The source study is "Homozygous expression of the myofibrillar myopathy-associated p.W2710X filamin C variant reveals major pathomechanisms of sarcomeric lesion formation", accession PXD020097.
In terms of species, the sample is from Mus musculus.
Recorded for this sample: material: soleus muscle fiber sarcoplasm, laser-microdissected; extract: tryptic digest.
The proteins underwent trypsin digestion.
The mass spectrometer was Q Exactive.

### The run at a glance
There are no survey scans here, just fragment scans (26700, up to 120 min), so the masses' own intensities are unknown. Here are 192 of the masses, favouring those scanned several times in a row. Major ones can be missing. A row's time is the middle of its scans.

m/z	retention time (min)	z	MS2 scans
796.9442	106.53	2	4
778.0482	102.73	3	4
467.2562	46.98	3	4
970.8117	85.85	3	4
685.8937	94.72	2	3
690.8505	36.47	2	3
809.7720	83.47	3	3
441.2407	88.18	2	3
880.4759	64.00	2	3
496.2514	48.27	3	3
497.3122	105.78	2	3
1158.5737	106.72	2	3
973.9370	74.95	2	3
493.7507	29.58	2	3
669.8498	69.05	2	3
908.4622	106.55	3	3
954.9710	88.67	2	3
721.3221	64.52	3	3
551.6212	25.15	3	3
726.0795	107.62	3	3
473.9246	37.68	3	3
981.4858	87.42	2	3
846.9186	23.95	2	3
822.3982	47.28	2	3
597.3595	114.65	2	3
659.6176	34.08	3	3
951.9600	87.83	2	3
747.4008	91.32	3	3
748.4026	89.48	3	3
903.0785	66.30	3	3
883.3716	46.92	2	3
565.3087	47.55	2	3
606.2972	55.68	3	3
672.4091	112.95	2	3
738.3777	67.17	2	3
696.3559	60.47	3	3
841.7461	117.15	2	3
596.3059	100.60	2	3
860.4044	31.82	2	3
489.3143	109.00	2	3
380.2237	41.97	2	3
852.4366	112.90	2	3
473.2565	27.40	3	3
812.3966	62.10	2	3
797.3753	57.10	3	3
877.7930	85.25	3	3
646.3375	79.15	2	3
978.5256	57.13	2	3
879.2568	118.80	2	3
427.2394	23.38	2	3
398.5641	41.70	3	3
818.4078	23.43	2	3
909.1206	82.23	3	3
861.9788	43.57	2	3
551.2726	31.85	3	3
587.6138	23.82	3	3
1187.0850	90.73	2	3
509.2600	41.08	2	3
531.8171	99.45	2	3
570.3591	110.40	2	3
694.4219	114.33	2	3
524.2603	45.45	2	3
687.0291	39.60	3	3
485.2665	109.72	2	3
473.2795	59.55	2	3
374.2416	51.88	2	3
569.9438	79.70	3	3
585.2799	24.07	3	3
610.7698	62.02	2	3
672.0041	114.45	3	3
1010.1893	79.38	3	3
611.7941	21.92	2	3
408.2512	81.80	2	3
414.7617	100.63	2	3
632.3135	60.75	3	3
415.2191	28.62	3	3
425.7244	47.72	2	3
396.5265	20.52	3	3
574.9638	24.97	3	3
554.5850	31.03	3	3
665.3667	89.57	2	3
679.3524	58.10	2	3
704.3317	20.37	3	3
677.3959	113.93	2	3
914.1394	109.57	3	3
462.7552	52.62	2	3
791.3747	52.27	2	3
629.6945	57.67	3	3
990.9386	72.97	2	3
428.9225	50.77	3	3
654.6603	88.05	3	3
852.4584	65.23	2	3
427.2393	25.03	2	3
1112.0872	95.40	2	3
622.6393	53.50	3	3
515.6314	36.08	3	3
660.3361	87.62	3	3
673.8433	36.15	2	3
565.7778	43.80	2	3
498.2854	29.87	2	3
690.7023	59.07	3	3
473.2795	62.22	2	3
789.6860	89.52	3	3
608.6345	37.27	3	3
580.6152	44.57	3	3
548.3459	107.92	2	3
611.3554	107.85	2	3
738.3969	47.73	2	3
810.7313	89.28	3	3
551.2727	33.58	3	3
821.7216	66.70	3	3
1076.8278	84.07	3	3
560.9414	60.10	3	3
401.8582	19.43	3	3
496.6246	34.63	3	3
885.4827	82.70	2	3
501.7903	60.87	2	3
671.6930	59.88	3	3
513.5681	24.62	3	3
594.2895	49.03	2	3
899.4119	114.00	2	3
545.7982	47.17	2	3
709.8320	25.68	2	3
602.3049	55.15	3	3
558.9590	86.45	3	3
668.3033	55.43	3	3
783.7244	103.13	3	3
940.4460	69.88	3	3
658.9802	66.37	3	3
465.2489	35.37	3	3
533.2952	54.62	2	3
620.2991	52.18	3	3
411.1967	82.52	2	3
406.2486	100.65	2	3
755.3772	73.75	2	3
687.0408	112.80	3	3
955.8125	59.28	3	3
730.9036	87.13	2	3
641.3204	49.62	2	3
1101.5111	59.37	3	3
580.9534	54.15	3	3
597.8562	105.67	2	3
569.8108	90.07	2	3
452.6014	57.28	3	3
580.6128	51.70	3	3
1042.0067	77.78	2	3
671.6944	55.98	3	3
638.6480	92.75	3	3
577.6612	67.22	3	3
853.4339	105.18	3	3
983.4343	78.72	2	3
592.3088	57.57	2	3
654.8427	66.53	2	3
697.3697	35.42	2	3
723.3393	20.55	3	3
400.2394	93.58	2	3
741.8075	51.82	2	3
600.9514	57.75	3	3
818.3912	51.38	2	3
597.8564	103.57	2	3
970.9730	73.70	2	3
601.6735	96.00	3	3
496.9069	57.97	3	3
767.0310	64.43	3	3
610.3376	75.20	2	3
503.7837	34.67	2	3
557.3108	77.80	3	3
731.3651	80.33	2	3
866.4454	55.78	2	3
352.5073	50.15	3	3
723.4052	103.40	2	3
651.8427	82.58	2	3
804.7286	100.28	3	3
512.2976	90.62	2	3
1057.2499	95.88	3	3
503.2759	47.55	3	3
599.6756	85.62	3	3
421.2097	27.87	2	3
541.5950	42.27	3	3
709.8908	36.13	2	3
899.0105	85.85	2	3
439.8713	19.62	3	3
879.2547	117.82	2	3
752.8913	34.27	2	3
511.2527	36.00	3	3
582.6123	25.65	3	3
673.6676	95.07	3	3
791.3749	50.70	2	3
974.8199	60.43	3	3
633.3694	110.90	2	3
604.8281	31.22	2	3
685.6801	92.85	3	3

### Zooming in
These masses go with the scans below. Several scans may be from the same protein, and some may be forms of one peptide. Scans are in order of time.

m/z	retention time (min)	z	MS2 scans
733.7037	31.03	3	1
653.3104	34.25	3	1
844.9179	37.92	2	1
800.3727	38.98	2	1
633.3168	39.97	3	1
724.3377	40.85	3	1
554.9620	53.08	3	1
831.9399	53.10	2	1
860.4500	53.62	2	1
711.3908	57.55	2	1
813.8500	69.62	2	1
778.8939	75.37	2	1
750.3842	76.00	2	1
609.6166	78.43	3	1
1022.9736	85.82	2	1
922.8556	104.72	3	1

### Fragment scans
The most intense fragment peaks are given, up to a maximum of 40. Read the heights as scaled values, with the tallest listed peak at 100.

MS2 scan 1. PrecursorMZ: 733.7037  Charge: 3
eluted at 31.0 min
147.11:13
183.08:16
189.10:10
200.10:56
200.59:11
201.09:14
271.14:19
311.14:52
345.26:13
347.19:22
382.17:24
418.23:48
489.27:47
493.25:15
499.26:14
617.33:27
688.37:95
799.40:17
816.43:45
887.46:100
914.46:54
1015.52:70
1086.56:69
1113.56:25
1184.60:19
Plausible peptides:
1. LKQSAEEQAQAQAQAQAAAEK 99%
Ions assigned: y1 = 147.11; internal AE-H2O = 183.08; internal QA = 200.10; internal AE = 201.09; internal AQA = 271.14; y3 = 347.19; y4 = 418.23; y5 = 489.27; b9^2+ = 493.25; y10-H2O^2+ = 499.26; y6 = 617.33; y7 = 688.37; y8-NH3 = 799.40; y8 = 816.43; y9 = 887.46; b8 = 914.46; y10 = 1015.52; y11 = 1086.56; b10 = 1113.56; b11 = 1184.60

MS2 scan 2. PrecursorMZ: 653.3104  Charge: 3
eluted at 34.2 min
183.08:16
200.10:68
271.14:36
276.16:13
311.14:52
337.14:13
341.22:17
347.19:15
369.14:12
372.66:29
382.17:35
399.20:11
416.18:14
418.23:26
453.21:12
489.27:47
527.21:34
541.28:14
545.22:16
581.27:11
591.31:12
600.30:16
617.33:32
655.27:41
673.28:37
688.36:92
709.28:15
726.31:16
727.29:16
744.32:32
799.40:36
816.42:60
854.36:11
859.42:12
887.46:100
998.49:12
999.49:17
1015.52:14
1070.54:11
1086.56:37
Against scan 1, this peptide measures about 241.18 Da lighter. The peaks in common include scan 1's y4, y5, y6, y7, y8, y9, y10 and y11. Moved by the same mass: scan 1's b8 to 673.28 (b6 here).
Plausible peptides:
1. QSAEEQAQAQAQAQAAAEK 99%
Ions assigned: internal QA = 200.10; internal AQA = 271.14; y2 = 276.16; y3 = 347.19; internal QAQA = 399.20; b4 = 416.18; y4 = 418.23; y5 = 489.27; b5-H2O = 527.21; b5 = 545.22; y6-NH3 = 600.30; y6 = 617.33; b6-H2O = 655.27; b6 = 673.28; y7 = 688.36; b7-H2O = 726.31; b7-NH3 = 727.29; b7 = 744.32; y8-NH3 = 799.40; y8 = 816.42; b8-H2O = 854.36; y9 = 887.46; y10-NH3 = 998.49; y10 = 1015.52; y11 = 1086.56

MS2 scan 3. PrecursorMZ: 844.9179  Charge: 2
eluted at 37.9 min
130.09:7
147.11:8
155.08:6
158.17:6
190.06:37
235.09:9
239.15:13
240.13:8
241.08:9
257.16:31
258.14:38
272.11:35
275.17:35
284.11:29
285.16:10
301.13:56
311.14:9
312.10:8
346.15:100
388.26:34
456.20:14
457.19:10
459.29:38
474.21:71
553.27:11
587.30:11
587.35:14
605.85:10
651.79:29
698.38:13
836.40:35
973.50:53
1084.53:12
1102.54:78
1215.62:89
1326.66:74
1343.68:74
Plausible peptides:
1. (+57.02)-C(+57.02)KQLEEEQQALQK 75%
Ions assigned: y1-NH3 = 130.09; y1 = 147.11; a1 = 190.06; y2-H2O = 257.16; y2-NH3 = 258.14; y2 = 275.17; b2 = 346.15; y3 = 388.26; b3-H2O = 456.20; b3-NH3 = 457.19; y4 = 459.29; b3 = 474.21; b4 = 587.30; y5 = 587.35; y6-NH3 = 698.38; prec-NH3^2+ = 836.40; y8 = 973.50; y9-H2O = 1084.53; y9 = 1102.54; y10 = 1215.62; y11-NH3 = 1326.66; y11 = 1343.68

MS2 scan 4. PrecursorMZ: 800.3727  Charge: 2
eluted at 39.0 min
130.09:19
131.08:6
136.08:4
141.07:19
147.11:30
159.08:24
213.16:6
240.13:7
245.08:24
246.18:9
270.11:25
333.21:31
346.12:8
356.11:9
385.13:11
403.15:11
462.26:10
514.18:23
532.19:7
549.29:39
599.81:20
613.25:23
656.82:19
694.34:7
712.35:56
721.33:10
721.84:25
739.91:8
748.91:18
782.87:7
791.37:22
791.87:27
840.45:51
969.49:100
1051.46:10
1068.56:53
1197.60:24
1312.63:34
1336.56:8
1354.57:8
Plausible peptides:
1. GTEDEVEKYSESVK 99%
Ions assigned: y1-NH3 = 130.09; a2 = 131.08; imm Y = 136.08; b2-H2O = 141.07; y1 = 147.11; b2 = 159.08; internal ED = 245.08; y2 = 246.18; b3-H2O = 270.11; y3 = 333.21; internal TED = 346.12; b4-H2O = 385.13; b4 = 403.15; y4 = 462.26; b5-H2O = 514.18; b5 = 532.19; y5 = 549.29; b6-H2O = 613.25; y11^2+ = 656.82; y6-H2O = 694.34; y6 = 712.35; y12^2+ = 721.33; prec-H2O^2+ = 791.37; prec-H2O^2+ iso1 = 791.87; y7 = 840.45; y8 = 969.49; b9 = 1051.46; y9 = 1068.56; y10 = 1197.60; y11 = 1312.63; b12-H2O = 1336.56; b12 = 1354.57

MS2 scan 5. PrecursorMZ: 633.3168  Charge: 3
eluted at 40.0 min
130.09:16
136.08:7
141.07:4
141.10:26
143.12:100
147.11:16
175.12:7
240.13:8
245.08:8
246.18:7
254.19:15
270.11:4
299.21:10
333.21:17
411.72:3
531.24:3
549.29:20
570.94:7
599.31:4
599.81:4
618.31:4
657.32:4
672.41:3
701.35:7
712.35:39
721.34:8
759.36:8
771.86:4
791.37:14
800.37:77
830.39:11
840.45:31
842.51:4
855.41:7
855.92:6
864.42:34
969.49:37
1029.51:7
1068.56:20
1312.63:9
Relative to scan 4, the neutral mass is about 298.20 Da heavier. The peaks in common include that scan's y3, y5, y6, y7, y8, y9, y11 and y12^2+. Moved by the same mass: scan 4's b4 to 701.35 (b6 here), b5 to 830.39 (b7 here).
Plausible peptides:
1. (+57.02)-LKGTEDEVEKYSESVK 85%
Ions assigned: y1-NH3 = 130.09; imm Y = 136.08; b2-H2O^2+ = 141.10; a1 = 143.12; y1 = 147.11; internal ED = 245.08; y2 = 246.18; b2 = 299.21; y3 = 333.21; y7-H2O^2+ = 411.72; y5 = 549.29; y10^2+ = 599.31; y10^2+ iso1 = 599.81; b6 = 701.35; y6 = 712.35; y12^2+ = 721.34; y13^2+ = 771.86; y14-H2O^2+ = 791.37; y14^2+ = 800.37; b7 = 830.39; y7 = 840.45; y15-H2O^2+ = 855.41; y15^2+ = 864.42; y8 = 969.49; y9 = 1068.56; y11 = 1312.63

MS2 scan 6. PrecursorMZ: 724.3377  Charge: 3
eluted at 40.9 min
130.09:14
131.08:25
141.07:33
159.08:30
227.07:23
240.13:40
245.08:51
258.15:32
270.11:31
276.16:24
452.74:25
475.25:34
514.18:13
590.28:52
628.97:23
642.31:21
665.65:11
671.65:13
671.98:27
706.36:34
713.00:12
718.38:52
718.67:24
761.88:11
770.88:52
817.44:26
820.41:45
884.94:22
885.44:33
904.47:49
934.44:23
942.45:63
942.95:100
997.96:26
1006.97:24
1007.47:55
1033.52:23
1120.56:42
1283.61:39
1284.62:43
Against scan 4, the neutral mass is about 571.26 Da heavier. Recurring here: that scan's b2. Shifted by that mass: scan 4's y2 to 817.44 (y7 here), y3 to 904.47 (y8 here), y4 to 1033.52 (y9 here), y5 to 1120.56 (y10 here), y6 to 1283.61 (y11 here).
Plausible peptides:
1. GTEDEVEKYSESVKDAQEK 99%
Ions assigned: y1-NH3 = 130.09; a2 = 131.08; b2-H2O = 141.07; b2 = 159.08; internal ED-H2O = 227.07; internal ED = 245.08; y2-H2O = 258.15; b3-H2O = 270.11; y2 = 276.16; y8^2+ = 452.74; y4 = 475.25; b5-H2O = 514.18; y5 = 590.28; y11^2+ = 642.31; y17^3+ = 671.65; y17^3+ iso1 = 671.98; y12^2+ = 706.36; prec-NH3^3+ = 718.67; y13-H2O^2+ = 761.88; y13^2+ = 770.88; y7 = 817.44; y14^2+ = 820.41; y15^2+ = 884.94; y15^2+ iso1 = 885.44; y8 = 904.47; y16^2+ = 942.45; y16^2+ iso1 = 942.95; y17-H2O^2+ = 997.96; y17^2+ = 1006.97; y17^2+ iso1 = 1007.47; y9 = 1033.52; y10 = 1120.56; y11 = 1283.61; y11 iso1 = 1284.62

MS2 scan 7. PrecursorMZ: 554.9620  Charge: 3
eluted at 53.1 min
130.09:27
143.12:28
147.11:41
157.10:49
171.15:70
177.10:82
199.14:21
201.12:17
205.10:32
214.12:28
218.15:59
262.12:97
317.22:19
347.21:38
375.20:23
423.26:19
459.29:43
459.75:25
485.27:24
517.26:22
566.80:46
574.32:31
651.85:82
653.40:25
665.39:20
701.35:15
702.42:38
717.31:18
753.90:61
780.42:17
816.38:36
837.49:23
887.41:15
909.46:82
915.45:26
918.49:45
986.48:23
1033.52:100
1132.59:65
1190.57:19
Plausible peptides:
1. GVGFGLVDSEKDAAVAK 99%
Ions assigned: y1-NH3 = 130.09; y1 = 147.11; b2 = 157.10; internal GF-CO = 177.10; y2-NH3 = 201.12; internal GF = 205.10; b3 = 214.12; y2 = 218.15; internal GFG = 262.12; y3 = 317.22; internal GFGL = 375.20; y5 = 459.29; y9^2+ = 459.75; y10^2+ = 517.26; y11^2+ = 566.80; y6 = 574.32; y13^2+ = 651.85; y7 = 702.42; y15^2+ = 753.90; y9 = 918.49; y10 = 1033.52; y11 = 1132.59
Probable second peptide in the scan: VVEDIEYLK, charge 2, m/z 554.30; its peaks: b2 = 199.14; y3 = 423.26; y5 = 665.39; y6 = 780.42; y7 = 909.46

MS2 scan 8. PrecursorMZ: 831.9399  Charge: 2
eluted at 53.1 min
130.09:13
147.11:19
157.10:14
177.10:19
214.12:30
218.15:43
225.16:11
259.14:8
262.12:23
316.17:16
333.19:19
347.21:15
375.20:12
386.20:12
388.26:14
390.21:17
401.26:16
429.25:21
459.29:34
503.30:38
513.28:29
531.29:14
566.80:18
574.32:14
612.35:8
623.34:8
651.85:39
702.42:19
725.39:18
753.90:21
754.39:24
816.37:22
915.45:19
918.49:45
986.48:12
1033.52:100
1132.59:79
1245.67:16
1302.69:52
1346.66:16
The same neutral mass as scan 7, at another charge and at about the same time. The peaks in common include scan 7's y6, y7, y9, y10, y11, y11^2+, y13^2+ and y15^2+.
Plausible peptides:
1. GVGFGLVDSEKDAAVAK 99%
Ions assigned: y1-NH3 = 130.09; y1 = 147.11; b2 = 157.10; b3 = 214.12; y2 = 218.15; internal GFG = 262.12; internal GFGL = 375.20; internal KDAA = 386.20; y4 = 388.26; y5 = 459.29; a6 = 503.30; b6-H2O = 513.28; b6 = 531.29; y11^2+ = 566.80; y6 = 574.32; b7-H2O = 612.35; y12^2+ = 623.34; y13^2+ = 651.85; y7 = 702.42; y14^2+ = 725.39; y15^2+ = 753.90; y15^2+ iso1 = 754.39; y9 = 918.49; y10 = 1033.52; y11 = 1132.59; y12 = 1245.67; y13 = 1302.69; b14 = 1346.66

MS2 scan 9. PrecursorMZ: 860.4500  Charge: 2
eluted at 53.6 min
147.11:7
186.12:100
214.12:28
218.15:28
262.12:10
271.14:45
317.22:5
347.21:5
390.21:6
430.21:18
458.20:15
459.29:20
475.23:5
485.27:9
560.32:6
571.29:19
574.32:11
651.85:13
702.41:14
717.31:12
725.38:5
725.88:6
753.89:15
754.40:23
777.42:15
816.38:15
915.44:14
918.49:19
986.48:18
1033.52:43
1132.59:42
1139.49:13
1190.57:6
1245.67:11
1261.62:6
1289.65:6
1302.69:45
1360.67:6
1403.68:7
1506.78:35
Against scan 8, the neutral mass is about 57.02 Da heavier. The peaks in common include that scan's y9, y10, y11, y12, y13, y13^2+, y14^2+ and y15^2+. Moved by the same mass: that scan's b2 to 214.12, b3 to 271.14, b14 to 1403.68.
Plausible peptides:
1. (+57.02)-GVGFGLVDSEKDAAVAK 55%
Ions assigned: y1 = 147.11; a2 = 186.12; b2 = 214.12; y2 = 218.15; internal GFG = 262.12; b3 = 271.14; y3 = 317.22; y5 = 459.29; b5 = 475.23; y6 = 574.32; y13^2+ = 651.85; y7 = 702.41; y14^2+ = 725.38; y14^2+ iso1 = 725.88; y15^2+ = 753.89; y15^2+ iso1 = 754.40; y9 = 918.49; y10 = 1033.52; y11 = 1132.59; y12 = 1245.67; b12 = 1261.62; y13 = 1302.69; b14 = 1403.68; y15 = 1506.78

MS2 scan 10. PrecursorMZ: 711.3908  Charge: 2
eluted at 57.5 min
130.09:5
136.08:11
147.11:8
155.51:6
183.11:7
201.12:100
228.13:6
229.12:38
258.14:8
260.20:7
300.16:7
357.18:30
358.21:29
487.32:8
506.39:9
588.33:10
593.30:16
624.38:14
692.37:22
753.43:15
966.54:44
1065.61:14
Plausible peptides:
1. DLQVNVEHLVQK 99%
Ions assigned: y1-NH3 = 130.09; y1 = 147.11; a2 = 201.12; internal QV = 228.13; b2 = 229.12; y2-NH3 = 258.14; b3 = 357.18; y4 = 487.32; y10-H2O^2+ = 588.33; y5 = 624.38; y6 = 753.43; y8 = 966.54; y9 = 1065.61

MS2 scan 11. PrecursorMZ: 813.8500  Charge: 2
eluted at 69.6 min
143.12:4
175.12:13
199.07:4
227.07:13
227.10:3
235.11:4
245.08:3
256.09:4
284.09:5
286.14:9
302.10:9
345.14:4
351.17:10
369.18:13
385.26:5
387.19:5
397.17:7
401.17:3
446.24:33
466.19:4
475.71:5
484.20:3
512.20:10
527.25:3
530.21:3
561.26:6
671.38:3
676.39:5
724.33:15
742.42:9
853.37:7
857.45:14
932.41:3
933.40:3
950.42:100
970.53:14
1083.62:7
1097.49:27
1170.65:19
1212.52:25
Plausible peptides:
1. EDGLDFPEYDGVDR 99%
Ions assigned: y1 = 175.12; b2-H2O = 227.07; internal PE = 227.10; b2 = 245.08; b3-H2O = 284.09; internal DGL = 286.14; b3 = 302.10; b4-H2O = 397.17; internal DGLD = 401.17; y4 = 446.24; y8^2+ = 475.71; b5-H2O = 512.20; b5 = 530.21; y5 = 561.26; y6 = 724.33; y7 = 853.37; y8-H2O = 932.41; y8-NH3 = 933.40; y8 = 950.42; y9 = 1097.49; y10 = 1212.52

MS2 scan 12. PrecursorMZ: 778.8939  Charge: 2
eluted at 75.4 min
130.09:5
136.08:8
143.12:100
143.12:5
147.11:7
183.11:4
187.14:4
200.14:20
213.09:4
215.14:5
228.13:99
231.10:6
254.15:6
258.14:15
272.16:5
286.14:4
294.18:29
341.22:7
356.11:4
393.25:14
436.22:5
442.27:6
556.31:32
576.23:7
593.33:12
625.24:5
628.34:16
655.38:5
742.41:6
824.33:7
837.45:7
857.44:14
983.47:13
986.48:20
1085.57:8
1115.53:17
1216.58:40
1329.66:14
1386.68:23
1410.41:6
Plausible peptides:
1. (+57.02)-LGLTEEDSVYVFK 85%
Ions assigned: y1-NH3 = 130.09; imm Y = 136.08; a1 = 143.12; y1 = 147.11; internal LT-CO = 187.14; a2 = 200.14; internal TE-H2O = 213.09; internal LT = 215.14; b2 = 228.13; internal TE = 231.10; internal GLT-H2O = 254.15; internal GLT = 272.16; y2 = 294.18; b3 = 341.22; y3 = 393.25; b4 = 442.27; y4 = 556.31; y5 = 655.38; y6 = 742.41; y7 = 857.44; b9-H2O = 983.47; y8 = 986.48; y9 = 1115.53; y10 = 1216.58; y11 = 1329.66; y12 = 1386.68

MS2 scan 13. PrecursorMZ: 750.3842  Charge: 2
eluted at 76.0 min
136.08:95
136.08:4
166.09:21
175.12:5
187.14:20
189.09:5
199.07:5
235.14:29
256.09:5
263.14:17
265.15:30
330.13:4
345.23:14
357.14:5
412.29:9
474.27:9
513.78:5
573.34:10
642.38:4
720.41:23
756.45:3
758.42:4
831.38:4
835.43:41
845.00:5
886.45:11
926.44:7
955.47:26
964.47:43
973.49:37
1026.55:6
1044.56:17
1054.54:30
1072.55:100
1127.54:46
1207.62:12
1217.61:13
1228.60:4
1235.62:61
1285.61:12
Plausible peptides:
1. KLGLTEEDSVYVF 99%
Ions assigned: imm Y = 136.08; y1 = 166.09; internal VY-CO = 235.14; internal VY = 263.14; y2 = 265.15; b4 = 412.29; b6 = 642.38; b8 = 886.45; b9-H2O = 955.47; b9 = 973.49; a10 = 1044.56; b10-H2O = 1054.54; b10 = 1072.55; a11 = 1207.62; b11-H2O = 1217.61; b11 = 1235.62

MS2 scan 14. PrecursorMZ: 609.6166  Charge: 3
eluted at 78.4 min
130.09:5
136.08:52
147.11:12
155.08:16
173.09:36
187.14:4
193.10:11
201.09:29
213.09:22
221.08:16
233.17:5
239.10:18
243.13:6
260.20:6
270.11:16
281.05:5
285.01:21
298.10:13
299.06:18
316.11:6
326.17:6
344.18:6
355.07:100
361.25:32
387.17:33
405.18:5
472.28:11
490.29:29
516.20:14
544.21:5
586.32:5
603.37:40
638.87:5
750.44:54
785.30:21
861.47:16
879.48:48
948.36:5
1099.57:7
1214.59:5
Plausible peptides:
1. AEEADPDGYEFLETLK 99%
Ions assigned: y1-NH3 = 130.09; imm Y = 136.08; y1 = 147.11; a2 = 173.09; b2 = 201.09; internal DP = 213.09; internal LE = 243.13; y2 = 260.20; internal PDG = 270.11; internal EAD-H2O = 298.10; internal EAD = 316.11; internal LET-H2O = 326.17; internal LET = 344.18; y3 = 361.25; y4-H2O = 472.28; y4 = 490.29; b5 = 516.20; y5 = 603.37; y6 = 750.44; b8 = 785.30; y7-H2O = 861.47; y7 = 879.48; b9 = 948.36; y9 = 1099.57; y10 = 1214.59

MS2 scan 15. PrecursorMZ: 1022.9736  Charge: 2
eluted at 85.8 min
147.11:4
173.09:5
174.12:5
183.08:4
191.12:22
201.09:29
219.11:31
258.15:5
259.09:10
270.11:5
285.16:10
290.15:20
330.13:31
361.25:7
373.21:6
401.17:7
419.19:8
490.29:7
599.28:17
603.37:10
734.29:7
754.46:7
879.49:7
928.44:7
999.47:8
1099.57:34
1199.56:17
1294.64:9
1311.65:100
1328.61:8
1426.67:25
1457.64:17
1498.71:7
Relative to scan 14, the neutral mass is about 218.10 Da heavier. The peaks in common include scan 14's y1, y3, y4, y5, y7 and y9. Moved by the same mass: that scan's b2 to 419.19 (b4 here), b5 to 734.29 (b7 here).
Plausible peptides:
1. AFAEEADPDGYEFLETLK 99%
Ions assigned: y1 = 147.11; internal AE-CO = 173.09; internal AE-H2O = 183.08; a2 = 191.12; internal AE = 201.09; b2 = 219.11; internal EE = 259.09; internal PDG = 270.11; b3 = 290.15; internal AEE = 330.13; y3 = 361.25; internal AEEA = 401.17; b4 = 419.19; y4 = 490.29; y5 = 603.37; b7 = 734.29; y7 = 879.49; y9 = 1099.57; y11 = 1311.65; y12 = 1426.67

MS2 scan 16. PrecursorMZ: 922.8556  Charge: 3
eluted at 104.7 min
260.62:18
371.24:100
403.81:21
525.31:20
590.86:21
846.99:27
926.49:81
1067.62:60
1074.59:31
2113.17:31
Plausible peptides:
1. (+57.02)-GLLRPSTATLLLEAQAATGFLVDPVR 30%
Ions assigned: y3 = 371.24; b10-H2O^2+ = 525.31; b11^2+ = 590.86; b16^2+ = 846.99; b10 = 1067.62; y10 = 1074.59

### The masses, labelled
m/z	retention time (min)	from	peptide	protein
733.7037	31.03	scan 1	LKQSAEEQAQAQAQAQAAAEK	Plec
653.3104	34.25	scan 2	QSAEEQAQAQAQAQAAAEK	Plec
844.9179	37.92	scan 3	(+57.02)-C(+57.02)KQLEEEQQALQK (uncertain)	Tpm2, if the peptide is right
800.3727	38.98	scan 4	GTEDEVEKYSESVK	Tpm2
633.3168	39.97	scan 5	(+57.02)-LKGTEDEVEKYSESVK	Tpm2
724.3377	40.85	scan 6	GTEDEVEKYSESVKDAQEK	Tpm2
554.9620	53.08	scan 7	GVGFGLVDSEKDAAVAK	Casq1
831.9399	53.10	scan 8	GVGFGLVDSEKDAAVAK	Casq1
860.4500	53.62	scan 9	(+57.02)-GVGFGLVDSEKDAAVAK (uncertain)	Casq1, if the peptide is right
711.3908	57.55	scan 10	DLQVNVEHLVQK	Pfkm
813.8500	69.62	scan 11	EDGLDFPEYDGVDR	Casq1
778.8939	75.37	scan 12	(+57.02)-LGLTEEDSVYVFK	Casq1
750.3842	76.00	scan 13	KLGLTEEDSVYVF	Casq1
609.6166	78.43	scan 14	AEEADPDGYEFLETLK	Casq1
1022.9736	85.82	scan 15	AFAEEADPDGYEFLETLK	Casq1
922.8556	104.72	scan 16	(+57.02)-GLLRPSTATLLLEAQAATGFLVDPVR (only a guess)	Plec, if the peptide is right

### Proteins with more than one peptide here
- Scans 1 and 2: 2 peptides of Plectin (Plec, Q9QXS1). These scans cover residues 2262-2282 of its 4691 residues. Scan 16 may belong here too.
- Scans 4, 5 and 6: 3 peptides of Tropomyosin beta chain (Tpm2, P58774). These scans cover residues 50-70 of its 284 residues. Scan 3 may belong here too.
- Scans 7, 8, 11, 12, 13, 14 and 15: 6 peptides of Calsequestrin-1 (Casq1, O09165). These scans cover residues 35-48, 103-133 and 287-304 of its 405 residues. Scan 9 may belong here too.